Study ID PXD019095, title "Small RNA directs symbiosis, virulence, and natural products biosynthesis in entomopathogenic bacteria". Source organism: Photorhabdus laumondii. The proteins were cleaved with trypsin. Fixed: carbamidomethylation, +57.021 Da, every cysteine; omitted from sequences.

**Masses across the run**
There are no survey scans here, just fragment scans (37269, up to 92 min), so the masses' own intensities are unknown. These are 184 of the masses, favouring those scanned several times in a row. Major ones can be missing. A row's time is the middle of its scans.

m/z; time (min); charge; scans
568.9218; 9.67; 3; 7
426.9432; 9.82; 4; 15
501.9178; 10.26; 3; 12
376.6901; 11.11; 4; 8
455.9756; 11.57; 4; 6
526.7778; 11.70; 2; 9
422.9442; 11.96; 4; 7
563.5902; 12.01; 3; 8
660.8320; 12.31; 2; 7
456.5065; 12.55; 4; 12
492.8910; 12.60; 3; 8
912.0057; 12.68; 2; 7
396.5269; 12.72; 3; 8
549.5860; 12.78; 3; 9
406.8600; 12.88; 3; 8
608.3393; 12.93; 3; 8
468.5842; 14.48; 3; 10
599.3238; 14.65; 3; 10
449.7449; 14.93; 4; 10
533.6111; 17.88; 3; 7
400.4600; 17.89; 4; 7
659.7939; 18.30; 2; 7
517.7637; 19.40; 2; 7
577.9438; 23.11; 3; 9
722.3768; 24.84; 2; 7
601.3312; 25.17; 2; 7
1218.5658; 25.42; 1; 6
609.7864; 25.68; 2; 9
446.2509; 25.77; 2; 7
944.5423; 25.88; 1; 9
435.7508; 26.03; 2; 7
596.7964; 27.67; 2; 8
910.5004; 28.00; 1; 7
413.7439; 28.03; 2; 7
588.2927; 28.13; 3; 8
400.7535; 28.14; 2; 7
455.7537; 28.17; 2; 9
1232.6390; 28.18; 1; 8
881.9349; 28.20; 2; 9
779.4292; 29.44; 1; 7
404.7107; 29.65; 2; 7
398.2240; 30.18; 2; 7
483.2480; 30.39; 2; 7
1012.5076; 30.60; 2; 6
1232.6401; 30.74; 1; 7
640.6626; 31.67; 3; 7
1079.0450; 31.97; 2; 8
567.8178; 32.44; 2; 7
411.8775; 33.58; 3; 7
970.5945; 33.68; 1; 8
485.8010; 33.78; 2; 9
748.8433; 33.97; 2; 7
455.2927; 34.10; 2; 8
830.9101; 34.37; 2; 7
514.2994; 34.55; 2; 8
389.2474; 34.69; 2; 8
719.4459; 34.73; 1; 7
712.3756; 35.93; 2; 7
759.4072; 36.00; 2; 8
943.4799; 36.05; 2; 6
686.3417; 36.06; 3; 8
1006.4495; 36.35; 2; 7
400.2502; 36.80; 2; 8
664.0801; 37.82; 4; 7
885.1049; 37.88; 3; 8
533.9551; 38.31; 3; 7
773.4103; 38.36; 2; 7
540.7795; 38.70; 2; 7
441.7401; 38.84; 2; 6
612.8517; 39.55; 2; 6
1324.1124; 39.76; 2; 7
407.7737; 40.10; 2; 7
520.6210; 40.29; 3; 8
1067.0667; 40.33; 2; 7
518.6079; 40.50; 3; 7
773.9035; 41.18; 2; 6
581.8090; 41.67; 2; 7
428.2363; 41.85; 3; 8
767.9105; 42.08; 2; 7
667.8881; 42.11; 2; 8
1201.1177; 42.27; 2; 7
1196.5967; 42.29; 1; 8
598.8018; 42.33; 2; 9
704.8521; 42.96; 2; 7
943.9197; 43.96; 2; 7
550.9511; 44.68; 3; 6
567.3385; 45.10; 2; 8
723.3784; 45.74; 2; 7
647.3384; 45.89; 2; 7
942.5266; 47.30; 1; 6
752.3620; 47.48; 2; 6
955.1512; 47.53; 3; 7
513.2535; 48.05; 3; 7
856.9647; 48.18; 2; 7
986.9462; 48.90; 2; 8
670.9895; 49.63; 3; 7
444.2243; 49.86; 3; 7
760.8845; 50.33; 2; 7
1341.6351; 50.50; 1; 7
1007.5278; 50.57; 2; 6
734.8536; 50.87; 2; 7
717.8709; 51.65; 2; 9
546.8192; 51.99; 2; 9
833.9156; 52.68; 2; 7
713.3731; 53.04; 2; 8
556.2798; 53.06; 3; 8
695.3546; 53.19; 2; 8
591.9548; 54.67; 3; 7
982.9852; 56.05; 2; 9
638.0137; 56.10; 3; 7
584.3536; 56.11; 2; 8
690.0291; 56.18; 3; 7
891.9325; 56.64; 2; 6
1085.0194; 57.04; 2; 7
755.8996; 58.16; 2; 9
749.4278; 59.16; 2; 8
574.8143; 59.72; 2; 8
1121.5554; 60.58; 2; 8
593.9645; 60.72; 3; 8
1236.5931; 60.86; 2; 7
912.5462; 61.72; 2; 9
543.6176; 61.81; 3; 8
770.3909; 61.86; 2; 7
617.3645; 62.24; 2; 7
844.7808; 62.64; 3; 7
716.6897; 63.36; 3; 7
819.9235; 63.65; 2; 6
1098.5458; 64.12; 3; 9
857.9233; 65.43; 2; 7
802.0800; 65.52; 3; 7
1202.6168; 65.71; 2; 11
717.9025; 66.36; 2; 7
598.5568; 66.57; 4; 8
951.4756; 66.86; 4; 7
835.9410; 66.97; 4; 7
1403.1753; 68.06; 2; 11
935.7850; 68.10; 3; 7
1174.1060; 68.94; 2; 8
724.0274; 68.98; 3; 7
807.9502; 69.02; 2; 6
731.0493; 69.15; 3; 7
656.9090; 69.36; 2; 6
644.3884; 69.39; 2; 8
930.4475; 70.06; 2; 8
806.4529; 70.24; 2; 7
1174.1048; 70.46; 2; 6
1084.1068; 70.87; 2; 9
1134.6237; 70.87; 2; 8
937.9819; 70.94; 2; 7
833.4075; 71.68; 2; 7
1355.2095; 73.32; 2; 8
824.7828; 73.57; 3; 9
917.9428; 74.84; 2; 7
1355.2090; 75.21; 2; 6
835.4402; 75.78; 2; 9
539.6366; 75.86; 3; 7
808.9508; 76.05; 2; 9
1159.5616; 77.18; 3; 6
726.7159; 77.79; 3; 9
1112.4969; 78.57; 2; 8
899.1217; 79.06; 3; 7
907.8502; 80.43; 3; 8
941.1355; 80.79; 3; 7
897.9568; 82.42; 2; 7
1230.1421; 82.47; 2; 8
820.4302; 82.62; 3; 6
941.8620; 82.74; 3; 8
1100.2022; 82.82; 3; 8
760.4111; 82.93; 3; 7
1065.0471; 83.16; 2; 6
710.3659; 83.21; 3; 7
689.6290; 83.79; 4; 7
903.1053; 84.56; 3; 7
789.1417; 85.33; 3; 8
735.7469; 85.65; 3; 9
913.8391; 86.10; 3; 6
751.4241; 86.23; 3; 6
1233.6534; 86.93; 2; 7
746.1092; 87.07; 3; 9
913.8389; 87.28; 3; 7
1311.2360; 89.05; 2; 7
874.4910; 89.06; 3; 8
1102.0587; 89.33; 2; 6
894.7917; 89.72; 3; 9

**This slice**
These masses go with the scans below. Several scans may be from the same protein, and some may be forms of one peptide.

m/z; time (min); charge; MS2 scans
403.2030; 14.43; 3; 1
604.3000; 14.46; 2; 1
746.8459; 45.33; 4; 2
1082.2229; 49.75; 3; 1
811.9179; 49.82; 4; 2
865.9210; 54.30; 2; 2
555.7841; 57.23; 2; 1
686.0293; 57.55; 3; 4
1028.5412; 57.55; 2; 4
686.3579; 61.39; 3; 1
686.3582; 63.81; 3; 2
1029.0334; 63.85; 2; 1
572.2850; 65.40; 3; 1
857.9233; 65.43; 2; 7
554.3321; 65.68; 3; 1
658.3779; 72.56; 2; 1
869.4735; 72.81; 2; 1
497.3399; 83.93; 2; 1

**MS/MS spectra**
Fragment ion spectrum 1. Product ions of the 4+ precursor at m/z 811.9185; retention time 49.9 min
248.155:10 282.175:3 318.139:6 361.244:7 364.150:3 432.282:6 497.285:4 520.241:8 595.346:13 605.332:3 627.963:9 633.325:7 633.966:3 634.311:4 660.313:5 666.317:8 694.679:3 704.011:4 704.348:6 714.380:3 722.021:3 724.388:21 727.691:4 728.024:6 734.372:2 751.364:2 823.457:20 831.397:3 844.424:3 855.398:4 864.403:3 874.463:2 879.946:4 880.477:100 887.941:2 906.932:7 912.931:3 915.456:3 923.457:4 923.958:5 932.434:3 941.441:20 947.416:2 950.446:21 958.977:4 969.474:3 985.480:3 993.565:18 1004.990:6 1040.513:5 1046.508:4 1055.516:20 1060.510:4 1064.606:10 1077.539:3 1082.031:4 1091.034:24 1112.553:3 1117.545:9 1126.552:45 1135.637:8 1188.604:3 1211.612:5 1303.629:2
Peak identities:
- 361.24: y3+ +ITK
- 432.28: y4+ +A
- 595.35: y5+ +Y
- 724.39: y6+ +E
- 823.46: y7+ +V
- 880.48: y8+ +G
- 993.57: y9+ +I
- 497.29: y9++
- 1064.61: y10+ +A
- 1135.64: y11+ +A
- 947.42: b9+
- 1060.51: b10+ +L
- 1188.60: b11+ +K
- 1303.63: b12+ +N[Deamidated]
- 906.93: b17++
- 950.45: b18++ +S
- 633.97: b18+++
- 666.32: b19+++ +P
- 1055.52: b20++ +L
- 704.01: b20+++
- 1091.03: b21++ +A
- 727.69: b21+++
- 1126.55: b22++ +A
- 751.36: b22+++
- 1211.61: b24++ +IG
- 941.44: b18-H2O++
- 1046.51: b20-H2O++
- 1082.03: b21-H2O++
- 1117.55: b22-H2O++
- 364.15: int EYA
- 634.31: b18+++ isotope
- 704.35: b20+++ isotope
- 728.02: b21+++ isotope
Potential peptides:
1. ATYSATNTHLKN[Deamidated]HDTGVSPLAAIGVEYAITK | 0.90
Protein: Outer membrane protein A (ompA, A0A6L9JDQ2)

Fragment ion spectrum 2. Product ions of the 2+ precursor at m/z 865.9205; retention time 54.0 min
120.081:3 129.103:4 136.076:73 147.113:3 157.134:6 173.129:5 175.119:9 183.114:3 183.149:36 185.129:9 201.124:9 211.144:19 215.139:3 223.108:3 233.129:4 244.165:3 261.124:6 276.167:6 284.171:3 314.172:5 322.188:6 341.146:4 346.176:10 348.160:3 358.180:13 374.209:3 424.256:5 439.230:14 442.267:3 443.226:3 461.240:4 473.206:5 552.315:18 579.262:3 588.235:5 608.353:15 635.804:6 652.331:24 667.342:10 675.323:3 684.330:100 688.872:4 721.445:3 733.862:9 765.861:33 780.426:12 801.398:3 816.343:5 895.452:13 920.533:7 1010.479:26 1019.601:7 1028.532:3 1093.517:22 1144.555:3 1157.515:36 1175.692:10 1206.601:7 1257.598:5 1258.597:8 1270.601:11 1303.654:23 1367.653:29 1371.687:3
Peak identities:
- 175.12: y1+ +R
- 276.17: y2+ +T
- 439.23: y3+ +Y
- 552.32: y4+ +I
- 667.34: y5+ +D
- 780.43: y6+ +L
- 895.45: y7+ +D
- 1010.48: y8+ +D
- 1157.52: y9+ +M[Oxidation]
- 579.26: y9++
- 1270.60: y10+ +I
- 635.80: y10++
- 1367.65: y11+ +P
- 684.33: y11++
- 765.86: y12++ +Y
- 201.12: b2+ +LS
- 461.24: b4+ +YP
- 1093.52: y9-CH4SO+
- 1206.60: y10-CH4SO+
- 1303.65: y11-CH4SO+
- 652.33: y11-CH4SO++
- 675.32: y11-H2O++
- 733.86: y12-CH4SO++
- 183.11: b2-H2O+
- 346.18: b3-H2O+
- 443.23: b4-H2O+
- 173.13: a2+
- 183.15: int PI-CO
- 211.14: int PI
- 233.13: int YP-CO
- 261.12: int YP
- 348.16: int SYP
- 358.18: int PIM[Oxidation]
- 374.21: int YPI
- 473.21: int PIM[Oxidation]D
- 588.24: int PIM[Oxidation]DD
- 136.08: Imm-Y
Potential peptides:
1. LSYPIM[Oxidation]DDLDIYTR | 0.99
Protein: Outer membrane protein A (ompA, A0A6L9JDQ2)

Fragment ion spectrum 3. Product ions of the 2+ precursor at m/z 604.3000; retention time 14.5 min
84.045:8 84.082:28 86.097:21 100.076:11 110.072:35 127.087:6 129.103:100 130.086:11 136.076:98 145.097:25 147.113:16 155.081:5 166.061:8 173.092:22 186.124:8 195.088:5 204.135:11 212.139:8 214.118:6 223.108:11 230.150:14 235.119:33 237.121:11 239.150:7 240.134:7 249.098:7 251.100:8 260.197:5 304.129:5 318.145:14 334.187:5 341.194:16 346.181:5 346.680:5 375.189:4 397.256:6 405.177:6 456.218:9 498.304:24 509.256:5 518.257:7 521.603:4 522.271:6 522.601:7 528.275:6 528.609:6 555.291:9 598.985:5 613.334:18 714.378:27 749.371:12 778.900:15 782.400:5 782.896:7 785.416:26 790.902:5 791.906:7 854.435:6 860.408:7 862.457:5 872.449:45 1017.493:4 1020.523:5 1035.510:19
Peak identities:
- 147.11: y1+ +K
- 260.20: y2+ +L
- 397.26: y3+ +H
- 498.30: y4+ +T
- 613.33: y5+ +N[Deamidated]
- 714.38: y6+ +T
- 785.42: y7+ +A
- 872.45: y8+ +S
- 1035.51: y9+ +Y
- 518.26: y9++
- 173.09: b2+ +AT
- 129.10: y1-H2O+
- 130.09: y1-NH3+
- 854.44: y8-H2O+
- 1017.49: y9-H2O+
- 509.26: y9-H2O++
- 155.08: b2-H2O+
- 318.15: b3-H2O+
- 405.18: b4-H2O+
- 145.10: a2+
- 223.11: int YS-CO
- 251.10: int YS
- 84.08: Imm-K-NH3
- 86.10: Imm-L/I
- 110.07: Imm-H
- 136.08: Imm-Y
Potential peptides:
1. ATYSATN[Deamidated]THLK | 0.99
Protein: Outer membrane protein A (ompA, A0A6L9JDQ2)

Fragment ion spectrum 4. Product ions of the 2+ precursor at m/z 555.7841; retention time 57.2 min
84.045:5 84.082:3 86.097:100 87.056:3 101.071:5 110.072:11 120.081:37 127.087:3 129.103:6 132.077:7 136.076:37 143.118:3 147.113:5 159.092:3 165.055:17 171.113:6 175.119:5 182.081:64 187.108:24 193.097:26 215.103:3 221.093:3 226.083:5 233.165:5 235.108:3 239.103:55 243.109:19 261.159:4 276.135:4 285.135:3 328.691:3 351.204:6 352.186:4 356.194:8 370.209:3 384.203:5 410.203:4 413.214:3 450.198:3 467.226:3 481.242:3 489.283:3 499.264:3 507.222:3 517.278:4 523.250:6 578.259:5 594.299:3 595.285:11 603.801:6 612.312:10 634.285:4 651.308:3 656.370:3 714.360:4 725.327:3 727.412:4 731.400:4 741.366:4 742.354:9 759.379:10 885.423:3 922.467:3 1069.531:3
Peak identities:
- 182.08: y1+ +Y
- 239.10: y2+ +G
- 352.19: y3+ +L
- 243.11: b2+ +NQ
- 356.19: b3+ +L
- 413.21: b4+ +G
- 612.31: b7+ +AGA
- 759.38: b8+ +F
- 221.09: y2-H2O+
- 481.24: y4-H2O+
- 226.08: b2-NH3+
- 467.23: b5-NH3+
- 594.30: b7-H2O+
- 595.29: b7-NH3+
- 741.37: b8-H2O+
- 742.35: b8-NH3+
- 87.06: a1+
- 143.12: int LG-CO
- 171.11: int LG
- 233.17: int FL-CO
- 261.16: int FL
- 276.14: int GAF
- 370.21: int QLGA
- 84.05: Imm-Q-NH3
- 86.10: Imm-L/I
- 101.07: Imm-Q
- 120.08: Imm-F
- 136.08: Imm-Y
Potential peptides:
1. NQLGAGAFLGY | 0.99
Protein: Outer membrane protein A (ompA, A0A6L9JDQ2)

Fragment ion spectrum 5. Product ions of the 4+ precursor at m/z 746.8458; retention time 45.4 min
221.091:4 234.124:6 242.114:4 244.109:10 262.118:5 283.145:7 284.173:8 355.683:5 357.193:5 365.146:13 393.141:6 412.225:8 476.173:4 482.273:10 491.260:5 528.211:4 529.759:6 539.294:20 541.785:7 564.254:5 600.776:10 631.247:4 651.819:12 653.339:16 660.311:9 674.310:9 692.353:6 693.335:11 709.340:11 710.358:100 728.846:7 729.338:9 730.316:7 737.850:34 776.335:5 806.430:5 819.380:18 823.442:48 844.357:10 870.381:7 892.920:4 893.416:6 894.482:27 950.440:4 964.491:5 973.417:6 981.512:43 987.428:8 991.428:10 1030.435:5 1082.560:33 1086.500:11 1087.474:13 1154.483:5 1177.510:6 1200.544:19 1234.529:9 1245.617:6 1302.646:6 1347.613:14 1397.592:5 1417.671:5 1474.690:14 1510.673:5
Peak identities:
- 284.17: y2+ +HK
- 482.27: y4+ +PT
- 539.29: y5+ +G
- 653.34: y6+ +N
- 710.36: y7+ +G
- 355.68: y7++
- 823.44: y8+ +I
- 412.23: y8++
- 894.48: y9+ +A
- 981.51: y10+ +S
- 491.26: y10++
- 1082.56: y11+ +T
- 541.79: y11++
- 1245.62: y12+ +Y
- 1302.65: y13+ +G
- 1417.67: y14+ +N[Deamidated]
- 709.34: y14++
- 1474.69: y15+ +G
- 737.85: y15++
- 819.38: y16++ +Y
- 892.92: y17++ +F
- 357.19: b3+ +LGW
- 987.43: b8+
- 1086.50: b9+ +V
- 1200.54: b10+ +N
- 600.78: b10++
- 1347.61: b11+ +F
- 674.31: b11++
- 1510.67: b12+ +Y
- 870.38: b15++ +GN[Deamidated]G
- 692.35: y7-H2O+
- 693.34: y7-NH3+
- 964.49: y10-NH3+
- 728.85: y15-H2O++
- 729.34: y15-NH3++
- 221.09: int YG
- 234.12: int NF-CO
- 244.11: int GW
- 262.12: int NF
- 393.14: int YGN[Deamidated]G
- 893.42: y17++ isotope
Potential peptides:
1. LGWSQYHDVNFYGN[Deamidated]GYTSAIGNGPTHK | 0.99
Protein: Outer membrane protein A (ompA, A0A6L9JDQ2)

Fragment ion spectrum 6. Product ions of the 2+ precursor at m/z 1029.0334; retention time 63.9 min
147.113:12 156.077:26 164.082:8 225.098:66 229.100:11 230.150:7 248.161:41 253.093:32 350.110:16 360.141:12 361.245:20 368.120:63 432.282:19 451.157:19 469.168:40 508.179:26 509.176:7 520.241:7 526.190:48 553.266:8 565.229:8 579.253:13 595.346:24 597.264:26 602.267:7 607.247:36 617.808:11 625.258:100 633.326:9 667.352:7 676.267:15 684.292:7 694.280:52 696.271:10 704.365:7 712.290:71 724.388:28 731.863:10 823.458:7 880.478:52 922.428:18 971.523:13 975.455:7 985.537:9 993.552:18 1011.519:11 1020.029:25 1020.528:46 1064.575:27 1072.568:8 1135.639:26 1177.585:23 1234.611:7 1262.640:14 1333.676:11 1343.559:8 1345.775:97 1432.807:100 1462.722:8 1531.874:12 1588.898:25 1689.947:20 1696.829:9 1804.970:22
Against scan 1, the neutral mass is about 1187.59 Da lighter. Shared peaks include scan 1's y3+, y4+, y5+, y6+, y7+, y8+ and y11+. Shifted by that mass, divided by the ion's charge: scan 1's b24++ to 617.81 (b13++ here).
Peak identities:
- 147.11: y1+ +K
- 248.16: y2+ +T
- 361.25: y3+ +I
- 432.28: y4+ +A
- 595.35: y5+ +Y
- 724.39: y6+ +E
- 823.46: y7+ +V
- 880.48: y8+ +G
- 1135.64: y11+ +AAI
- 1345.78: y13+ +PL
- 1432.81: y14+ +S
- 1531.87: y15+ +V
- 1588.90: y16+ +G
- 1689.95: y17+ +T
- 1804.97: y18+ +D
- 971.52: y19++ +H
- 253.09: b2+ +N[Deamidated]H
- 368.12: b3+ +D
- 469.17: b4+ +T
- 526.19: b5+ +G
- 625.26: b6+ +V
- 712.29: b7+ +S
- 922.43: b9+ +PL
- 1177.59: b12+ +AAI
- 1234.61: b13+ +G
- 617.81: b13++
- 1333.68: b14+ +V
- 1462.72: b15+ +E
- 731.86: b15++
- 1696.83: b17+ +YA
- 230.15: y2-H2O+
- 350.11: b3-H2O+
- 451.16: b4-H2O+
- 508.18: b5-H2O+
- 607.25: b6-H2O+
- 694.28: b7-H2O+
- 975.46: b10-H2O+
- 225.10: a2+
- 597.26: a6+
- 684.29: a7+
- 1020.03: precursor-H2O++
- 1020.53: precursor-NH3++
- 509.18: b5-H2O+ isotope
Potential peptides:
1. N[Deamidated]HDTGVSPLAAIGVEYAITK | 0.99
Protein: Outer membrane protein A (ompA, A0A6L9JDQ2)

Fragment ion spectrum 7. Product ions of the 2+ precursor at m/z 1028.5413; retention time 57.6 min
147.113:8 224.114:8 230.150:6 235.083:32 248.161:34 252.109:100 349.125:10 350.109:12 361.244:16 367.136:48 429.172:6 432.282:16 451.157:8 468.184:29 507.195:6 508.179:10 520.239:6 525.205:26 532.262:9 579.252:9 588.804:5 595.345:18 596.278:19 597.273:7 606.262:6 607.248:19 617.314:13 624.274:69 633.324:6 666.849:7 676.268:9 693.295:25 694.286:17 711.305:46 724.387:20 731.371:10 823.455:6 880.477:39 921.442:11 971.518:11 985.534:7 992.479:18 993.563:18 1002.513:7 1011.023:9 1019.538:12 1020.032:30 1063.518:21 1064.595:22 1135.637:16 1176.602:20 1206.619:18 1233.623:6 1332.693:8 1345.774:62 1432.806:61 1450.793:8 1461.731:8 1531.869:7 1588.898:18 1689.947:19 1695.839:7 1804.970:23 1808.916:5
Relative to scan 6, this peptide measures about 0.98 Da lighter. Recurring here: scan 6's y11+, y13+, y14+, y15+, y16+, y17+, y18+ and y19++. Moved by the same mass: that scan's b2+ to 252.11, b3+ to 367.14, b4+ to 468.18, b5+ to 525.21, b6+ to 624.27.
Peak identities:
- 147.11: y1+ +K
- 248.16: y2+ +T
- 361.24: y3+ +I
- 432.28: y4+ +A
- 595.35: y5+ +Y
- 724.39: y6+ +E
- 823.46: y7+ +V
- 880.48: y8+ +G
- 993.56: y9+ +I
- 1064.60: y10+ +A
- 1135.64: y11+ +A
- 1345.77: y13+ +PL
- 1432.81: y14+ +S
- 1531.87: y15+ +V
- 1588.90: y16+ +G
- 1689.95: y17+ +T
- 1804.97: y18+ +D
- 971.52: y19++ +H
- 252.11: b2+ +NH
- 367.14: b3+ +D
- 468.18: b4+ +T
- 525.21: b5+ +G
- 624.27: b6+ +V
- 711.31: b7+ +S
- 921.44: b9+ +PL
- 992.48: b10+ +A
- 1063.52: b11+ +A
- 532.26: b11++
- 1176.60: b12+ +I
- 588.80: b12++
- 1233.62: b13+ +G
- 617.31: b13++
- 1332.69: b14+ +V
- 666.85: b14++
- 1461.73: b15+ +E
- 731.37: b15++
- 1695.84: b17+ +YA
- 1808.92: b18+ +I
- 230.15: y2-H2O+
- 235.08: b2-NH3+
- 349.13: b3-H2O+
- 350.11: b3-NH3+
- 451.16: b4-NH3+
- 507.20: b5-H2O+
- 508.18: b5-NH3+
- 606.26: b6-H2O+
- 607.25: b6-NH3+
- 693.30: b7-H2O+
- 694.29: b7-NH3+
- 224.11: a2+
- 596.28: a6+
- 1019.54: precursor-H2O++
- 1020.03: precursor-NH3++
- 597.27: a6+ isotope
Potential peptides:
1. NHDTGVSPLAAIGVEYAITK | 0.99
Protein: Outer membrane protein A (ompA, A0A6L9JDQ2)

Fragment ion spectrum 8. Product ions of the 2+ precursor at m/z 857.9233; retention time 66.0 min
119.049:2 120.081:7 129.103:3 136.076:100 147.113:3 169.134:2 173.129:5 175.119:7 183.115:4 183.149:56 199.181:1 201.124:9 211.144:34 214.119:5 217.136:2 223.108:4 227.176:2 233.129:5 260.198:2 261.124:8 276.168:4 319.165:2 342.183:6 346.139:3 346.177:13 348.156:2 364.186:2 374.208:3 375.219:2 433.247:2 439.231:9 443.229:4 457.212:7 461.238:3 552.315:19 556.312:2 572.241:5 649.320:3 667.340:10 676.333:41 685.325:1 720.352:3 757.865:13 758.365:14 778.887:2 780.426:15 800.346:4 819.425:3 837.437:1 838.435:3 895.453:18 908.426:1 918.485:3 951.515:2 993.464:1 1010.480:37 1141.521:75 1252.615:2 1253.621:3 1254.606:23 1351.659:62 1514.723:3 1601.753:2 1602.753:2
Against scan 2, the neutral mass is about 15.99 Da lighter. The peaks in common include scan 2's y1+, y2+, y3+, y4+, y5+, y6+, y7+ and y8+. Shifted by that mass, divided by the ion's charge: that scan's y9+ to 1141.52, y10+ to 1254.61, y11+ to 1351.66, y11++ to 676.33, y12++ to 757.87.
Peak identities:
- 175.12: y1+ +R
- 276.17: y2+ +T
- 439.23: y3+ +Y
- 552.32: y4+ +I
- 667.34: y5+ +D
- 780.43: y6+ +L
- 895.45: y7+ +D
- 1010.48: y8+ +D
- 1141.52: y9+ +M
- 1254.61: y10+ +I
- 1351.66: y11+ +P
- 676.33: y11++
- 1514.72: y12+ +Y
- 757.87: y12++
- 1601.75: y13+ +S
- 201.12: b2+ +LS
- 364.19: b3+ +Y
- 461.24: b4+ +P
- 183.12: b2-H2O+
- 346.18: b3-H2O+
- 443.23: b4-H2O+
- 556.31: b5-H2O+
- 173.13: a2+
- 433.25: a4+
- 183.15: int PI-CO
- 211.14: int PI
- 233.13: int YP-CO
- 261.12: int YP
- 342.18: int PIM
- 348.16: int SYP
- 374.21: int YPI
- 457.21: int PIMD
- 572.24: int PIMDD
- 685.33: int PIMDDL
- 136.08: Imm-Y
- 758.37: y12++ isotope
- 1602.75: y13+ isotope
Potential peptides:
1. LSYPIMDDLDIYTR | 0.99
Protein: Outer membrane protein A (ompA, A0A6L9JDQ2)

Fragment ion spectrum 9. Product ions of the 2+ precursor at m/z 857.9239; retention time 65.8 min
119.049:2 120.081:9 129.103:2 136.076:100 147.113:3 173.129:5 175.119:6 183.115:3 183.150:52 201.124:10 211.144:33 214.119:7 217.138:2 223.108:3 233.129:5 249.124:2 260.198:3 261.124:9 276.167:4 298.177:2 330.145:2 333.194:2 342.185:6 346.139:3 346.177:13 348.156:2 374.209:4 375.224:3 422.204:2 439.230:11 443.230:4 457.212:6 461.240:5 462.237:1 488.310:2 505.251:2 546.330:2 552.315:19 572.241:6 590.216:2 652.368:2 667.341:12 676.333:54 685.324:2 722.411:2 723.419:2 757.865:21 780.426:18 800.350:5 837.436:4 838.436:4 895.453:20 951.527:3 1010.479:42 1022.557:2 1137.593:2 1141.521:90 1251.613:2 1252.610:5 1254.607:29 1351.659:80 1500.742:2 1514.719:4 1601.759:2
The same precursor as scan 8 and at about the same time. The peaks in common include scan 8's y8+, y9+, y10+, y11+, y11++, y12+, y12++ and y13+.
Peak identities:
- 175.12: y1+ +R
- 276.17: y2+ +T
- 439.23: y3+ +Y
- 552.32: y4+ +I
- 667.34: y5+ +D
- 780.43: y6+ +L
- 895.45: y7+ +D
- 1010.48: y8+ +D
- 1141.52: y9+ +M
- 1254.61: y10+ +I
- 1351.66: y11+ +P
- 676.33: y11++
- 1514.72: y12+ +Y
- 757.87: y12++
- 1601.76: y13+ +S
- 201.12: b2+ +LS
- 461.24: b4+ +YP
- 422.20: y3-NH3+
- 183.12: b2-H2O+
- 346.18: b3-H2O+
- 443.23: b4-H2O+
- 173.13: a2+
- 183.15: int PI-CO
- 211.14: int PI
- 233.13: int YP-CO
- 261.12: int YP
- 330.15: int SYP-H2O
- 342.19: int PIM
- 348.16: int SYP
- 374.21: int YPI
- 457.21: int PIMD
- 505.25: int YPIM
- 572.24: int PIMDD
- 685.32: int PIMDDL
- 136.08: Imm-Y
- 462.24: b4+ isotope
Potential peptides:
1. LSYPIMDDLDIYTR | 0.99
Protein: Outer membrane protein A (ompA, A0A6L9JDQ2)

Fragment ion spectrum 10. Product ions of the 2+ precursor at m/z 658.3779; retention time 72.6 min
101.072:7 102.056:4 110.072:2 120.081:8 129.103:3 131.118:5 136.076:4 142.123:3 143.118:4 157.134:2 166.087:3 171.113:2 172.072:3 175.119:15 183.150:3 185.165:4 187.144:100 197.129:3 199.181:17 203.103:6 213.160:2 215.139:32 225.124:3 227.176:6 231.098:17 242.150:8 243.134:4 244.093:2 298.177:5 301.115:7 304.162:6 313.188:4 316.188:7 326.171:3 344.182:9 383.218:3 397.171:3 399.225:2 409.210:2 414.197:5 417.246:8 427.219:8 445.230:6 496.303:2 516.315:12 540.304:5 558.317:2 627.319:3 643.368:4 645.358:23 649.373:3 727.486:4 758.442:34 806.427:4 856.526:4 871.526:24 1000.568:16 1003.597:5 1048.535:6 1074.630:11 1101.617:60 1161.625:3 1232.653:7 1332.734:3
Peak identities:
- 175.12: y1+ +R
- 304.16: y2+ +E
- 417.25: y3+ +L
- 516.32: y4+ +V
- 645.36: y5+ +E
- 758.44: y6+ +L
- 871.53: y7+ +L
- 1000.57: y8+ +E
- 1101.62: y9+ +T
- 215.14: b2+ +TI
- 316.19: b3+ +T
- 445.23: b4+ +E
- 558.32: b5+ +L
- 197.13: b2-H2O+
- 298.18: b3-H2O+
- 427.22: b4-H2O+
- 540.30: b5-H2O+
- 187.14: a2+
- 649.37: precursor-H2O++
- 185.17: int VL-CO
- 199.18: int LL-CO
- 203.10: int TE-CO
- 213.16: int VL
- 225.12: int EL-H2O
- 227.18: int LL
- 231.10: int TE
- 243.13: int EL
- 326.17: int ITE-H2O
- 344.18: int ITE
- 102.06: Imm-E
Potential peptides:
1. TITELLEVLER | 0.99
Protein: Cell division protein ZapD (zapD, P60013)

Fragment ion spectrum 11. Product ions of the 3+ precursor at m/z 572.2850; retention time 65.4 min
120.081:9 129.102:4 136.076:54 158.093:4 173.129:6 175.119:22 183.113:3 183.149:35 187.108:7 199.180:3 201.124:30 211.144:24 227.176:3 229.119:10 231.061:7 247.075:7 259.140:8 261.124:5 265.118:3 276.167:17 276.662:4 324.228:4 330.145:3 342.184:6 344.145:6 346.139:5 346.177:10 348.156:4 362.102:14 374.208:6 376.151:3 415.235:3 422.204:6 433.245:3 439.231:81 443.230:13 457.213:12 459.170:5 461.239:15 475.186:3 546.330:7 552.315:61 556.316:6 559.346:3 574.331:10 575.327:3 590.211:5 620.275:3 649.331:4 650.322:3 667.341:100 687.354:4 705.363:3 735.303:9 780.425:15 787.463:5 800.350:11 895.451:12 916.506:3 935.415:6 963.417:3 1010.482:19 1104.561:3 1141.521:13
The same neutral mass as scan 9, at another charge and at about the same time. The peaks in common include that scan's y2+, y3+, y4+, y5+, y6+, y7+, y8+ and y9+.
Peak identities:
- 175.12: y1+ +R
- 276.17: y2+ +T
- 439.23: y3+ +Y
- 552.32: y4+ +I
- 276.66: y4++
- 667.34: y5+ +D
- 780.43: y6+ +L
- 895.45: y7+ +D
- 1010.48: y8+ +D
- 1141.52: y9+ +M
- 201.12: b2+ +LS
- 461.24: b4+ +YP
- 705.36: b6+ +IM
- 935.42: b8+ +DD
- 158.09: y1-NH3+
- 259.14: y2-NH3+
- 422.20: y3-NH3+
- 649.33: y5-H2O+
- 650.32: y5-NH3+
- 183.11: b2-H2O+
- 346.18: b3-H2O+
- 443.23: b4-H2O+
- 556.32: b5-H2O+
- 687.35: b6-H2O+
- 173.13: a2+
- 433.25: a4+
- 183.15: int PI-CO
- 211.14: int PI
- 229.12: int DL
- 231.06: int DD
- 247.08: int MD
- 261.12: int YP
- 265.12: int YT
- 330.15: int SYP-H2O
- 342.18: int PIM
- 344.15: int DDL
- 348.16: int SYP
- 362.10: int MDD
- 374.21: int YPI
- 457.21: int PIMD
- 459.17: int DDLD
- 475.19: int IMDD
- 136.08: Imm-Y
Potential peptides:
1. LSYPIMDDLDIYTR | 0.99
Protein: Outer membrane protein A (ompA, A0A6L9JDQ2)

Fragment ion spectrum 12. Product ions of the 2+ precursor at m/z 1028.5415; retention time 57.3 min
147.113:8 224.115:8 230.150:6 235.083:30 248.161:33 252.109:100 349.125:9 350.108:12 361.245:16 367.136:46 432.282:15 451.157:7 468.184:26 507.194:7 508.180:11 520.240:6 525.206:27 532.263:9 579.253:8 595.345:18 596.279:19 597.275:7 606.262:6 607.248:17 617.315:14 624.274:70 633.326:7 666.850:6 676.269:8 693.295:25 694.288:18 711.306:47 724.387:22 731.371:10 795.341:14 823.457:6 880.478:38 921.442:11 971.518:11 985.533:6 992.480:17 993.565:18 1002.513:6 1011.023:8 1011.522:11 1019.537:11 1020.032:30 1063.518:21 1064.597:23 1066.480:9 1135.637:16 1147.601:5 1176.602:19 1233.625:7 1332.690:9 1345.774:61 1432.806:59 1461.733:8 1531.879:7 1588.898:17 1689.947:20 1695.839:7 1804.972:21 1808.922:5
Same precursor as scan 7 and at about the same time. Recurring here: scan 7's y11+, y13+, y14+, y15+, y16+, y17+, y18+ and y19++.
Peak identities:
- 147.11: y1+ +K
- 248.16: y2+ +T
- 361.25: y3+ +I
- 432.28: y4+ +A
- 595.35: y5+ +Y
- 724.39: y6+ +E
- 823.46: y7+ +V
- 880.48: y8+ +G
- 993.57: y9+ +I
- 1064.60: y10+ +A
- 1135.64: y11+ +A
- 1345.77: y13+ +PL
- 1432.81: y14+ +S
- 1531.88: y15+ +V
- 1588.90: y16+ +G
- 1689.95: y17+ +T
- 1804.97: y18+ +D
- 971.52: y19++ +H
- 252.11: b2+ +NH
- 367.14: b3+ +D
- 468.18: b4+ +T
- 525.21: b5+ +G
- 624.27: b6+ +V
- 711.31: b7+ +S
- 921.44: b9+ +PL
- 992.48: b10+ +A
- 1063.52: b11+ +A
- 532.26: b11++
- 1176.60: b12+ +I
- 1233.63: b13+ +G
- 617.32: b13++
- 1332.69: b14+ +V
- 666.85: b14++
- 1461.73: b15+ +E
- 731.37: b15++
- 1695.84: b17+ +YA
- 1808.92: b18+ +I
- 230.15: y2-H2O+
- 235.08: b2-NH3+
- 349.13: b3-H2O+
- 350.11: b3-NH3+
- 451.16: b4-NH3+
- 507.19: b5-H2O+
- 508.18: b5-NH3+
- 606.26: b6-H2O+
- 607.25: b6-NH3+
- 693.30: b7-H2O+
- 224.12: a2+
- 596.28: a6+
- 1019.54: precursor-H2O++
- 1020.03: precursor-NH3++
- 597.28: a6+ isotope
- 694.29: b7-H2O+ isotope
Potential peptides:
1. NHDTGVSPLAAIGVEYAITK | 0.99
Protein: Outer membrane protein A (ompA, A0A6L9JDQ2)

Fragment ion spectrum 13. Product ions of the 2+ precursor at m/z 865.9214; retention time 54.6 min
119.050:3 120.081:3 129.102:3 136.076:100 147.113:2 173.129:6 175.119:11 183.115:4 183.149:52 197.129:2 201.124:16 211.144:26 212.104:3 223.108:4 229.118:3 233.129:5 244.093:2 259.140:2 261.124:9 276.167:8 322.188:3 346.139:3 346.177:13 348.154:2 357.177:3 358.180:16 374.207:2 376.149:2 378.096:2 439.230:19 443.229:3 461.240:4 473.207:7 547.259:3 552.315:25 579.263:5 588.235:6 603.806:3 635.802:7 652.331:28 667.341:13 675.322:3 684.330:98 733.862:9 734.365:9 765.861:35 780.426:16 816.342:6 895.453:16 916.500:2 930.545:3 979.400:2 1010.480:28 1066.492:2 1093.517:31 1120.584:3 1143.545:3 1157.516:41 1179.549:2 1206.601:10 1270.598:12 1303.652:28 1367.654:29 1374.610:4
Same precursor as scan 2. Shared peaks include that scan's y8+, y9+, y9++, y10+, y10++, y11+, y11++ and y12++.
Peak identities:
- 175.12: y1+ +R
- 276.17: y2+ +T
- 439.23: y3+ +Y
- 552.32: y4+ +I
- 667.34: y5+ +D
- 780.43: y6+ +L
- 895.45: y7+ +D
- 1010.48: y8+ +D
- 1157.52: y9+ +M[Oxidation]
- 579.26: y9++
- 1270.60: y10+ +I
- 635.80: y10++
- 1367.65: y11+ +P
- 684.33: y11++
- 765.86: y12++ +Y
- 201.12: b2+ +LS
- 461.24: b4+ +YP
- 259.14: y2-NH3+
- 1093.52: y9-CH4SO+
- 547.26: y9-CH4SO++
- 1206.60: y10-CH4SO+
- 603.81: y10-CH4SO++
- 1303.65: y11-CH4SO+
- 652.33: y11-CH4SO++
- 675.32: y11-H2O++
- 733.86: y12-CH4SO++
- 183.12: b2-H2O+
- 346.18: b3-H2O+
- 443.23: b4-H2O+
- 173.13: a2+
- 183.15: int PI-CO
- 211.14: int PI
- 229.12: int DL
- 233.13: int YP-CO
- 261.12: int YP
- 348.15: int SYP
- 358.18: int PIM[Oxidation]
- 374.21: int YPI
- 376.15: int IM[Oxidation]D
- 378.10: int M[Oxidation]DD
- 473.21: int PIM[Oxidation]D
- 588.24: int PIM[Oxidation]DD
- 136.08: Imm-Y
- 734.37: y12-CH4SO++ isotope
Potential peptides:
1. LSYPIM[Oxidation]DDLDIYTR | 0.99
Protein: Outer membrane protein A (ompA, A0A6L9JDQ2)

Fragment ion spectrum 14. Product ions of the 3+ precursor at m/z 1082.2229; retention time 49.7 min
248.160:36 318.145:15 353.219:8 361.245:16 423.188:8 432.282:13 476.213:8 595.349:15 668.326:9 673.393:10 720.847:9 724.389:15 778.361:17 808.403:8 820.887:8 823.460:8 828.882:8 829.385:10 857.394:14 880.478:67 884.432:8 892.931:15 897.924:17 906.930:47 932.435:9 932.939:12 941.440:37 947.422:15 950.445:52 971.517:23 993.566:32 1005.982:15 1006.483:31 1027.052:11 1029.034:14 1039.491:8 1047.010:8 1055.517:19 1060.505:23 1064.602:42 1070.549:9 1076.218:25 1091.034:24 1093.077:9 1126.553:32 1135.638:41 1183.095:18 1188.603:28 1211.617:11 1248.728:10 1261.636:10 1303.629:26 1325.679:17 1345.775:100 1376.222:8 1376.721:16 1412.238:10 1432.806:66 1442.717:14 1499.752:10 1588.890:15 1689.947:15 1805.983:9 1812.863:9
The same neutral mass as scan 1, in a different charge state and at about the same time. Recurring here: scan 1's y4+, y5+, y6+, y7+, y8+, y9+, y10+ and y11+.
Peak identities:
- 248.16: y2+ +TK
- 361.25: y3+ +I
- 432.28: y4+ +A
- 595.35: y5+ +Y
- 724.39: y6+ +E
- 823.46: y7+ +V
- 880.48: y8+ +G
- 993.57: y9+ +I
- 1064.60: y10+ +A
- 1135.64: y11+ +A
- 1248.73: y12+ +L
- 1345.78: y13+ +P
- 673.39: y13++
- 1432.81: y14+ +S
- 1588.89: y16+ +GV
- 1689.95: y17+ +T
- 971.52: y19++ +HD
- 1029.03: y20++ +N[Deamidated]
- 1093.08: y21++ +K
- 1376.22: y26++
- 423.19: b4+
- 947.42: b9+
- 1060.51: b10+ +L
- 1188.60: b11+ +K
- 1303.63: b12+ +N[Deamidated]
- 720.85: b13++ +H
- 778.36: b14++ +D
- 828.88: b15++ +T
- 857.39: b16++ +G
- 1812.86: b17+ +V
- 906.93: b17++
- 950.45: b18++ +S
- 1055.52: b20++ +PL
- 1091.03: b21++ +A
- 1126.55: b22++ +A
- 1183.10: b23++ +I
- 1211.62: b24++ +G
- 1442.72: b28++
- 318.15: b3-H2O+
- 476.21: b5-H2O+
- 897.92: b17-H2O++
- 941.44: b18-H2O++
- 1047.01: b20-NH3++
- 1076.22: precursor-H2O+++
- 353.22: int PLAA
- 829.39: b15++ isotope
- 1376.72: y26++ isotope
Potential peptides:
1. ATYSATNTHLKN[Deamidated]HDTGVSPLAAIGVEYAITK | 0.98
Protein: Outer membrane protein A (ompA, A0A6L9JDQ2)

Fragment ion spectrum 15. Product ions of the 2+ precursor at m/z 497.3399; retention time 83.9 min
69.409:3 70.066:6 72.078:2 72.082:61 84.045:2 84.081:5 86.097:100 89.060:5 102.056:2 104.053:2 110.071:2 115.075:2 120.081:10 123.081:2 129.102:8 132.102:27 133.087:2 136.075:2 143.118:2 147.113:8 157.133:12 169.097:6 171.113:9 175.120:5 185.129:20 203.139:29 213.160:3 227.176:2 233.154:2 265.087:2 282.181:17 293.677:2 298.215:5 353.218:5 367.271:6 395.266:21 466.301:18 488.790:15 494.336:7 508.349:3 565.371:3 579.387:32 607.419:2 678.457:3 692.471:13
Peak identities: none
Potential peptides: unassigned

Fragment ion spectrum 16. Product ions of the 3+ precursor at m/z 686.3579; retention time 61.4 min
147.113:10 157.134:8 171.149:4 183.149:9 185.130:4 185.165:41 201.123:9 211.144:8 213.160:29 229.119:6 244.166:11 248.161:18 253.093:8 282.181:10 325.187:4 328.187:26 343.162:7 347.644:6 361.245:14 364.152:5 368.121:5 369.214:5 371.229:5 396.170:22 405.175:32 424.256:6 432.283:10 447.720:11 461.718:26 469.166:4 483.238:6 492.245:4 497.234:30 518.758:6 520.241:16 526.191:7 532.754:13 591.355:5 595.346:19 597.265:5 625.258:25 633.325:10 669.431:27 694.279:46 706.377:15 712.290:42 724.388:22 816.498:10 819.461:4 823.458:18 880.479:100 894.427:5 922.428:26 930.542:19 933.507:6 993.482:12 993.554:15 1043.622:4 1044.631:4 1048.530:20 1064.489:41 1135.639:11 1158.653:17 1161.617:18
Same neutral mass as scan 6, in a different charge state, but 2 min earlier. Recurring here: scan 6's y2+, y3+, y4+, y5+, y6+, y7+, y8+ and y11+.
Peak identities:
- 147.11: y1+ +K
- 248.16: y2+ +T
- 361.25: y3+ +I
- 432.28: y4+ +A
- 595.35: y5+ +Y
- 724.39: y6+ +E
- 823.46: y7+ +V
- 880.48: y8+ +G
- 993.55: y9+ +I
- 1135.64: y11+ +AA
- 253.09: b2+ +N[Deamidated]H
- 368.12: b3+ +D
- 469.17: b4+ +T
- 526.19: b5+ +G
- 625.26: b6+ +V
- 712.29: b7+ +S
- 405.18: b8++ +P
- 922.43: b9+ +L
- 461.72: b9++
- 497.23: b10++ +A
- 532.75: b11++ +A
- 706.38: y6-H2O+
- 694.28: b7-H2O+
- 347.64: b7-H2O++
- 396.17: b8-H2O++
- 597.27: a6+
- 894.43: a9+
- 157.13: int LA-CO
- 183.15: int PL-CO
- 185.13: int LA
- 201.12: int VE-CO
- 211.14: int PL
- 229.12: int VE
- 282.18: int PLA
- 364.15: int EYA
- 369.21: int SPLA
Potential peptides:
1. N[Deamidated]HDTGVSPLAAIGVEYAITK | 0.98
Protein: Outer membrane protein A (ompA, A0A6L9JDQ2)

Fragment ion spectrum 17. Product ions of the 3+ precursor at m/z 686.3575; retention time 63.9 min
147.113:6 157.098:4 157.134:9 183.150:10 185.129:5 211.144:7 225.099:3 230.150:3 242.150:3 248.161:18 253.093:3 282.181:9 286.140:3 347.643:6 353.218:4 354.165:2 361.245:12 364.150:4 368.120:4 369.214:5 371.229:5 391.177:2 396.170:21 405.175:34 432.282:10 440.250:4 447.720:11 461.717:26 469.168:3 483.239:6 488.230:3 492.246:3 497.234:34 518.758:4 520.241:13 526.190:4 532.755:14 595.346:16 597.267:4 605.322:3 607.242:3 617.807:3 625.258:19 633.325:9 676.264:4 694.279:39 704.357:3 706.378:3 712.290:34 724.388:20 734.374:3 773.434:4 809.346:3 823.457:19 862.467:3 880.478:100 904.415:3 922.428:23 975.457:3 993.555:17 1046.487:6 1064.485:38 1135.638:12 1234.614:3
Same precursor as scan 16, but 3 min later. Shared peaks include that scan's y3+, y4+, y5+, y6+, y7+, y8+, y9+ and y11+.
Peak identities:
- 147.11: y1+ +K
- 248.16: y2+ +T
- 361.25: y3+ +I
- 432.28: y4+ +A
- 595.35: y5+ +Y
- 724.39: y6+ +E
- 823.46: y7+ +V
- 880.48: y8+ +G
- 993.56: y9+ +I
- 1135.64: y11+ +AA
- 253.09: b2+ +N[Deamidated]H
- 368.12: b3+ +D
- 469.17: b4+ +T
- 526.19: b5+ +G
- 625.26: b6+ +V
- 712.29: b7+ +S
- 809.35: b8+ +P
- 405.18: b8++
- 922.43: b9+ +L
- 461.72: b9++
- 497.23: b10++ +A
- 532.76: b11++ +A
- 1234.61: b13+ +IG
- 617.81: b13++
- 230.15: y2-H2O+
- 706.38: y6-H2O+
- 862.47: y8-H2O+
- 607.24: b6-H2O+
- 694.28: b7-H2O+
- 347.64: b7-H2O++
- 396.17: b8-H2O++
- 904.42: b9-H2O+
- 975.46: b10-H2O+
- 488.23: b10-H2O++
- 1046.49: b11-H2O+
- 225.10: a2+
- 597.27: a6+
- 157.10: int GV
- 157.13: int LA-CO
- 183.15: int PL-CO
- 185.13: int LA
- 211.14: int PL
- 242.15: int AIG
- 282.18: int PLA
- 286.14: int GVE
- 353.22: int PLAA
- 364.15: int EYA
- 369.21: int SPLA
Potential peptides:
1. N[Deamidated]HDTGVSPLAAIGVEYAITK | 0.99
Protein: Outer membrane protein A (ompA, A0A6L9JDQ2)

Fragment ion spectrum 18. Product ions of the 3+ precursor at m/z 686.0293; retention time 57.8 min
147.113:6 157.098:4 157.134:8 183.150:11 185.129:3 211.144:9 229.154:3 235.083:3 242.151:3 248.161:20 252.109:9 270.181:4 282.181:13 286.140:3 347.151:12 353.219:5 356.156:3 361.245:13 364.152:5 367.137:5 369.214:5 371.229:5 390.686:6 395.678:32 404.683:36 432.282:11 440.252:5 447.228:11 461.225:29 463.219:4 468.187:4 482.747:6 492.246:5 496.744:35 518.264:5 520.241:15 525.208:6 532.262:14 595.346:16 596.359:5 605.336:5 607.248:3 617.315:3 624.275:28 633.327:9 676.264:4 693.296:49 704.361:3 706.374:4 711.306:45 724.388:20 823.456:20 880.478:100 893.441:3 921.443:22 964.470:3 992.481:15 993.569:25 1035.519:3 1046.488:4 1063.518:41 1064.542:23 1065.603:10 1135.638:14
The same neutral mass as scan 7, at another charge and at about the same time. The peaks in common include scan 7's y3+, y4+, y5+, y6+, y7+, y8+, y9+ and y11+.
Peak identities:
- 147.11: y1+ +K
- 248.16: y2+ +T
- 361.25: y3+ +I
- 432.28: y4+ +A
- 595.35: y5+ +Y
- 724.39: y6+ +E
- 823.46: y7+ +V
- 880.48: y8+ +G
- 993.57: y9+ +I
- 1135.64: y11+ +AA
- 252.11: b2+ +NH
- 367.14: b3+ +D
- 468.19: b4+ +T
- 525.21: b5+ +G
- 624.28: b6+ +V
- 711.31: b7+ +S
- 356.16: b7++
- 404.68: b8++ +P
- 921.44: b9+ +L
- 461.23: b9++
- 992.48: b10+ +A
- 496.74: b10++
- 1063.52: b11+ +A
- 532.26: b11++
- 617.32: b13++ +IG
- 706.37: y6-H2O+
- 235.08: b2-NH3+
- 607.25: b6-NH3+
- 693.30: b7-H2O+
- 347.15: b7-H2O++
- 395.68: b8-H2O++
- 1046.49: b11-NH3+
- 893.44: a9+
- 1035.52: a11+
- 157.10: int GV
- 157.13: int LA-CO
- 183.15: int PL-CO
- 185.13: int LA
- 211.14: int PL
- 242.15: int AIG
- 270.18: int IGV
- 282.18: int PLA
- 286.14: int GVE
- 353.22: int PLAA
- 364.15: int EYA
- 369.21: int SPLA
- 463.22: int VEYA
- 596.36: y5+ isotope
Potential peptides:
1. NHDTGVSPLAAIGVEYAITK | 0.99
Protein: Outer membrane protein A (ompA, A0A6L9JDQ2)

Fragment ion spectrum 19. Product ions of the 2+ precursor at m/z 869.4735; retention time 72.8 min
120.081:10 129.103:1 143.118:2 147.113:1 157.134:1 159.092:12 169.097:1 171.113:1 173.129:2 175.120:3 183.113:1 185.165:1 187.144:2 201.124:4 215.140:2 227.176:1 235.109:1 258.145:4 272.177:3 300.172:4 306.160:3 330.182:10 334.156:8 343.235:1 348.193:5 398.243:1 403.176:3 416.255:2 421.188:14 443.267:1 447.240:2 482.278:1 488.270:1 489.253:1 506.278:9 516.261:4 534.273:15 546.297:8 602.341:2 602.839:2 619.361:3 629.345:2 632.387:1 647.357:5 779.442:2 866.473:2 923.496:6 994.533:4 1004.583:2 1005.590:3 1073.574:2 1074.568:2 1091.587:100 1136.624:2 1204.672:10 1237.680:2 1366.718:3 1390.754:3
Peak identities:
- 175.12: y1+ +R
- 779.44: y7+
- 866.47: y8+ +S
- 923.50: y9+ +G
- 994.53: y10+ +A
- 1091.59: y11+ +P
- 546.30: y11++
- 1204.67: y12+ +L
- 602.84: y12++
- 1390.75: y13+ +W
- 201.12: b2+ +IS
- 348.19: b3+ +F
- 534.27: b4+ +W
- 647.36: b5+ +L
- 443.27: y4-NH3+
- 489.25: y10-NH3++
- 1073.57: y11-H2O+
- 1074.57: y11-NH3+
- 183.11: b2-H2O+
- 330.18: b3-H2O+
- 516.26: b4-H2O+
- 629.35: b5-H2O+
- 173.13: a2+
- 506.28: a4+
- 619.36: a5+
- 169.10: int PA
- 235.11: int SF
- 272.18: int WL-CO
- 300.17: int WL
- 306.16: int FW-CO
- 334.16: int FW
- 403.18: int SFW-H2O
- 421.19: int SFW
- 447.24: int FWL
- 120.08: Imm-F
- 159.09: Imm-W
Potential peptides:
1. ISFWLPAGSFATSVVR | 0.99
Protein: tRNA pseudouridine synthase D (truD, Q7N8K5)

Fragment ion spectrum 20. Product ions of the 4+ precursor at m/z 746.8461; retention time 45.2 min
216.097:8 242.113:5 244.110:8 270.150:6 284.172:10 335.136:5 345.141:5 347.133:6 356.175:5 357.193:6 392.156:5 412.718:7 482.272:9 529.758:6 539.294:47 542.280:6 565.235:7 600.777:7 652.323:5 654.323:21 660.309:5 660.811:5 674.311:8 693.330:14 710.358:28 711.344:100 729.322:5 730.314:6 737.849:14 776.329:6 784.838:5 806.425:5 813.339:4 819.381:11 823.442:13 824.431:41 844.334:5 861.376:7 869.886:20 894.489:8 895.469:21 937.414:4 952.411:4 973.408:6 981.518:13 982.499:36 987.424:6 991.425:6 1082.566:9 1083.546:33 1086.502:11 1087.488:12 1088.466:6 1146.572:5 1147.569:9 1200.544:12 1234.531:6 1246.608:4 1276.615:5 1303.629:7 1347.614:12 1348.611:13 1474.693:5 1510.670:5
Same precursor as scan 5 and at about the same time. A modification may sit on another residue here, which would move the fragments between the two sites. Shared peaks include that scan's b11++, b12+, y2+, y4+, y5+, y15+, y15++ and y16++.
Peak identities:
- 284.17: y2+ +HK
- 482.27: y4+ +PT
- 539.29: y5+ +G
- 270.15: y5++
- 654.32: y6+ +N[Deamidated]
- 711.34: y7+ +G
- 356.18: y7++
- 824.43: y8+ +I
- 412.72: y8++
- 895.47: y9+ +A
- 982.50: y10+ +S
- 1083.55: y11+ +T
- 542.28: y11++
- 1246.61: y12+ +Y
- 1303.63: y13+ +G
- 652.32: y13++
- 1474.69: y15+ +GN
- 737.85: y15++
- 819.38: y16++ +Y
- 357.19: b3+ +LGW
- 987.42: b8+
- 1086.50: b9+ +V
- 1200.54: b10+ +N
- 600.78: b10++
- 1347.61: b11+ +F
- 674.31: b11++
- 1510.67: b12+ +Y
- 869.89: b15++ +GNG
- 693.33: y7-H2O+
- 861.38: b15-NH3++
- 216.10: int SQ
- 244.11: int GW
- 335.14: int YGN
- 392.16: int YGNG
- 565.24: int WSQY
- 1087.49: b9+ isotope
- 1348.61: b11+ isotope
Potential peptides:
1. LGWSQYHDVNFYGNGYTSAIGN[Deamidated]GPTHK | 0.99
Protein: Outer membrane protein A (ompA, A0A6L9JDQ2)

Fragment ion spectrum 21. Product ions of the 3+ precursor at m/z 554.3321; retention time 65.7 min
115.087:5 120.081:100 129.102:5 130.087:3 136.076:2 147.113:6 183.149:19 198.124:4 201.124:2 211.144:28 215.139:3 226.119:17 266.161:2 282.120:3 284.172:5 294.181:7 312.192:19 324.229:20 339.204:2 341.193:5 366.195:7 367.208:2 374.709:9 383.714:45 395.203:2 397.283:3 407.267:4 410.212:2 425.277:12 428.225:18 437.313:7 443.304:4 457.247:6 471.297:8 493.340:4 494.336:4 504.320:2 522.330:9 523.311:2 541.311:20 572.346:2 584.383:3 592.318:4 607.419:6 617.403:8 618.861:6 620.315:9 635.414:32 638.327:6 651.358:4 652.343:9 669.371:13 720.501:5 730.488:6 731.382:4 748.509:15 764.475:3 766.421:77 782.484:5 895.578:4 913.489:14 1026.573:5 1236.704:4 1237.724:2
Peak identities:
- 147.11: y1+ +K
- 284.17: y2+ +H
- 341.19: y3+ +G
- 428.23: y4+ +S
- 541.31: y5+ +I
- 669.37: y6+ +Q
- 766.42: y7+ +P
- 383.71: y7++
- 913.49: y8+ +F
- 457.25: y8++
- 1026.57: y9+ +L
- 1236.70: y11+ +PL
- 618.86: y11++
- 211.14: b2+ +LP
- 324.23: b3+ +L
- 425.28: b4+ +T
- 522.33: b5+ +P
- 635.41: b6+ +L
- 129.10: y1-H2O+
- 130.09: y1-NH3+
- 266.16: y2-H2O+
- 410.21: y4-H2O+
- 651.36: y6-H2O+
- 652.34: y6-NH3+
- 374.71: y7-H2O++
- 407.27: b4-H2O+
- 504.32: b5-H2O+
- 617.40: b6-H2O+
- 730.49: b7-H2O+
- 183.15: a2+
- 397.28: a4+
- 494.34: a5+
- 607.42: a6+
- 198.12: int PQ-CO
- 201.12: int IS
- 215.14: int LT
- 226.12: int PQ
- 282.12: int SGH
- 294.18: int PLT-H2O
- 312.19: int PLT
- 339.20: int PQI
- 395.20: int ISGH
- 471.30: int PLLF
- 620.32: int PQISGH
- 120.08: Imm-F
- 1237.72: y11+ isotope
Potential peptides:
1. LPLTPLLFPQISGHK | 0.90
2. PLLTPLLFPQISGHK | 0.05
Protein: Cell division protein ZapD (zapD, P60013)

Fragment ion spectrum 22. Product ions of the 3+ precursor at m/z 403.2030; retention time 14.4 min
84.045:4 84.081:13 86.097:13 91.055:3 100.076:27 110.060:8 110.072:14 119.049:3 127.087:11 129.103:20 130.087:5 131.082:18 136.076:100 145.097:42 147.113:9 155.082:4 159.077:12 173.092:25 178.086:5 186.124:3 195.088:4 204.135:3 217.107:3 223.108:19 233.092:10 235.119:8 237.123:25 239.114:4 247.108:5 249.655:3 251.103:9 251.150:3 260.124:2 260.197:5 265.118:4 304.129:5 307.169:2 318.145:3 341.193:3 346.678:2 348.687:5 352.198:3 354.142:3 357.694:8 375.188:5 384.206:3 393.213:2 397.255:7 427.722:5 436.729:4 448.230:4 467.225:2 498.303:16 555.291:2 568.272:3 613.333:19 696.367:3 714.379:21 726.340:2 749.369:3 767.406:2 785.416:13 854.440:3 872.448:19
Same neutral mass as scan 3, at another charge and at about the same time. Shared peaks include that scan's y1+, y2+, y3+, y4+, y5+, y6+, y7+ and y8+.
Peak identities:
- 147.11: y1+ +K
- 260.20: y2+ +L
- 397.26: y3+ +H
- 498.30: y4+ +T
- 249.66: y4++
- 613.33: y5+ +N[Deamidated]
- 307.17: y5++
- 714.38: y6+ +T
- 357.69: y6++
- 785.42: y7+ +A
- 393.21: y7++
- 872.45: y8+ +S
- 436.73: y8++
- 173.09: b2+ +AT
- 129.10: y1-H2O+
- 130.09: y1-NH3+
- 696.37: y6-H2O+
- 348.69: y6-H2O++
- 767.41: y7-H2O+
- 384.21: y7-H2O++
- 854.44: y8-H2O+
- 427.72: y8-H2O++
- 155.08: b2-H2O+
- 318.15: b3-H2O+
- 145.10: a2+
- 131.08: int SA-CO
- 159.08: int SA
- 223.11: int YS-CO
- 233.09: int YS-H2O
- 237.12: int TY-CO
- 239.11: int TH
- 247.11: int TY-H2O
- 251.10: int YS
- 251.15: int HL
- 260.12: int SAT
- 265.12: int TY
- 352.20: int THL
- 354.14: int N[Deamidated]TH
- 467.23: int N[Deamidated]THL
- 84.08: Imm-K-NH3
- 86.10: Imm-L/I
- 110.07: Imm-H
- 136.08: Imm-Y
Potential peptides:
1. ATYSATN[Deamidated]THLK | 0.99
Protein: Outer membrane protein A (ompA, A0A6L9JDQ2)

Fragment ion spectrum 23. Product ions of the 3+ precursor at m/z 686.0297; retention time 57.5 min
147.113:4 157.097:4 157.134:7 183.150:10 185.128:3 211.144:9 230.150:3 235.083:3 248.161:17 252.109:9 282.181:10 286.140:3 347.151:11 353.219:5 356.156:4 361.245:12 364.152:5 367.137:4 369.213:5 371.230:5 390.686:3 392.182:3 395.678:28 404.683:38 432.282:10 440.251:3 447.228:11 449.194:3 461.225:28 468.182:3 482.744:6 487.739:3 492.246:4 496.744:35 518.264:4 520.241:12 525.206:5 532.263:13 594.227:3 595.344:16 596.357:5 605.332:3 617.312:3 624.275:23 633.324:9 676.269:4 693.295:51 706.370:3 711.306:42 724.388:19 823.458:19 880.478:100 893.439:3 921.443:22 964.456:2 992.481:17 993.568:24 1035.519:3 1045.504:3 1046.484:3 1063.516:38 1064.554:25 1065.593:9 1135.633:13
The same neutral mass as scan 7, at another charge and at about the same time. Shared peaks include scan 7's y3+, y4+, y5+, y6+, y7+, y8+, y9+ and y11+.
Peak identities:
- 147.11: y1+ +K
- 248.16: y2+ +T
- 361.25: y3+ +I
- 432.28: y4+ +A
- 595.34: y5+ +Y
- 724.39: y6+ +E
- 823.46: y7+ +V
- 880.48: y8+ +G
- 993.57: y9+ +I
- 1135.63: y11+ +AA
- 252.11: b2+ +NH
- 367.14: b3+ +D
- 468.18: b4+ +T
- 525.21: b5+ +G
- 624.28: b6+ +V
- 711.31: b7+ +S
- 356.16: b7++
- 404.68: b8++ +P
- 921.44: b9+ +L
- 461.23: b9++
- 992.48: b10+ +A
- 496.74: b10++
- 1063.52: b11+ +A
- 532.26: b11++
- 617.31: b13++ +IG
- 230.15: y2-H2O+
- 235.08: b2-NH3+
- 693.30: b7-H2O+
- 347.15: b7-H2O++
- 395.68: b8-H2O++
- 487.74: b10-H2O++
- 1045.50: b11-H2O+
- 1046.48: b11-NH3+
- 893.44: a9+
- 1035.52: a11+
- 157.10: int GV
- 157.13: int LA-CO
- 183.15: int PL-CO
- 185.13: int LA
- 211.14: int PL
- 282.18: int PLA
- 286.14: int GVE
- 353.22: int PLAA
- 364.15: int EYA
- 369.21: int SPLA
- 392.18: int VEY
- 596.36: y5+ isotope
Potential peptides:
1. NHDTGVSPLAAIGVEYAITK | 0.99
Protein: Outer membrane protein A (ompA, A0A6L9JDQ2)

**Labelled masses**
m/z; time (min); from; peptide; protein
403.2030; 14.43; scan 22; ATYSATN[Deamidated]THLK; ompA
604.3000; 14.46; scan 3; ATYSATN[Deamidated]THLK; ompA
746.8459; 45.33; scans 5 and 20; LGWSQYHDVNFYGNGYTSAIGN[Deamidated]GPTHK; ompA
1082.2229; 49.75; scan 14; ATYSATNTHLKN[Deamidated]HDTGVSPLAAIGVEYAITK; ompA
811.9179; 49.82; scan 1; ATYSATNTHLKN[Deamidated]HDTGVSPLAAIGVEYAITK; ompA
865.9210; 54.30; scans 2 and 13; LSYPIM[Oxidation]DDLDIYTR; ompA
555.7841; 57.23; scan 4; NQLGAGAFLGY; ompA
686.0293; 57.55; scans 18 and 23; NHDTGVSPLAAIGVEYAITK; ompA
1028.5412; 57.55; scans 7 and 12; NHDTGVSPLAAIGVEYAITK; ompA
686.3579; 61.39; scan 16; N[Deamidated]HDTGVSPLAAIGVEYAITK; ompA
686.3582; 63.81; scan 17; N[Deamidated]HDTGVSPLAAIGVEYAITK; ompA
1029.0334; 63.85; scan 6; N[Deamidated]HDTGVSPLAAIGVEYAITK; ompA
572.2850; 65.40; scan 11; LSYPIMDDLDIYTR; ompA
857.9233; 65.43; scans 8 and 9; LSYPIMDDLDIYTR; ompA
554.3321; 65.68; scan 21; LPLTPLLFPQISGHK; zapD
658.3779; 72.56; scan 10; TITELLEVLER; zapD
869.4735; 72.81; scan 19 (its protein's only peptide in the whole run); ISFWLPAGSFATSVVR; truD (rests on one peptide)
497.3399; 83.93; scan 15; unknown; -

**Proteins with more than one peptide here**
- Scans 1, 2, 3, 4, 5, 6, 7, 8, 9, 11, 12, 13, 14, 16, 17, 18, 20, 22 and 23: 6 peptides of Outer membrane protein A (ompA, A0A6L9JDQ2). These scans cover residues 34-71, 111-124 and 136-166 of its 368 residues.
- Scans 10 and 21: 2 peptides of Cell division protein ZapD (zapD, P60013). These scans cover residues 49-59 and 208-222 of its 250 residues.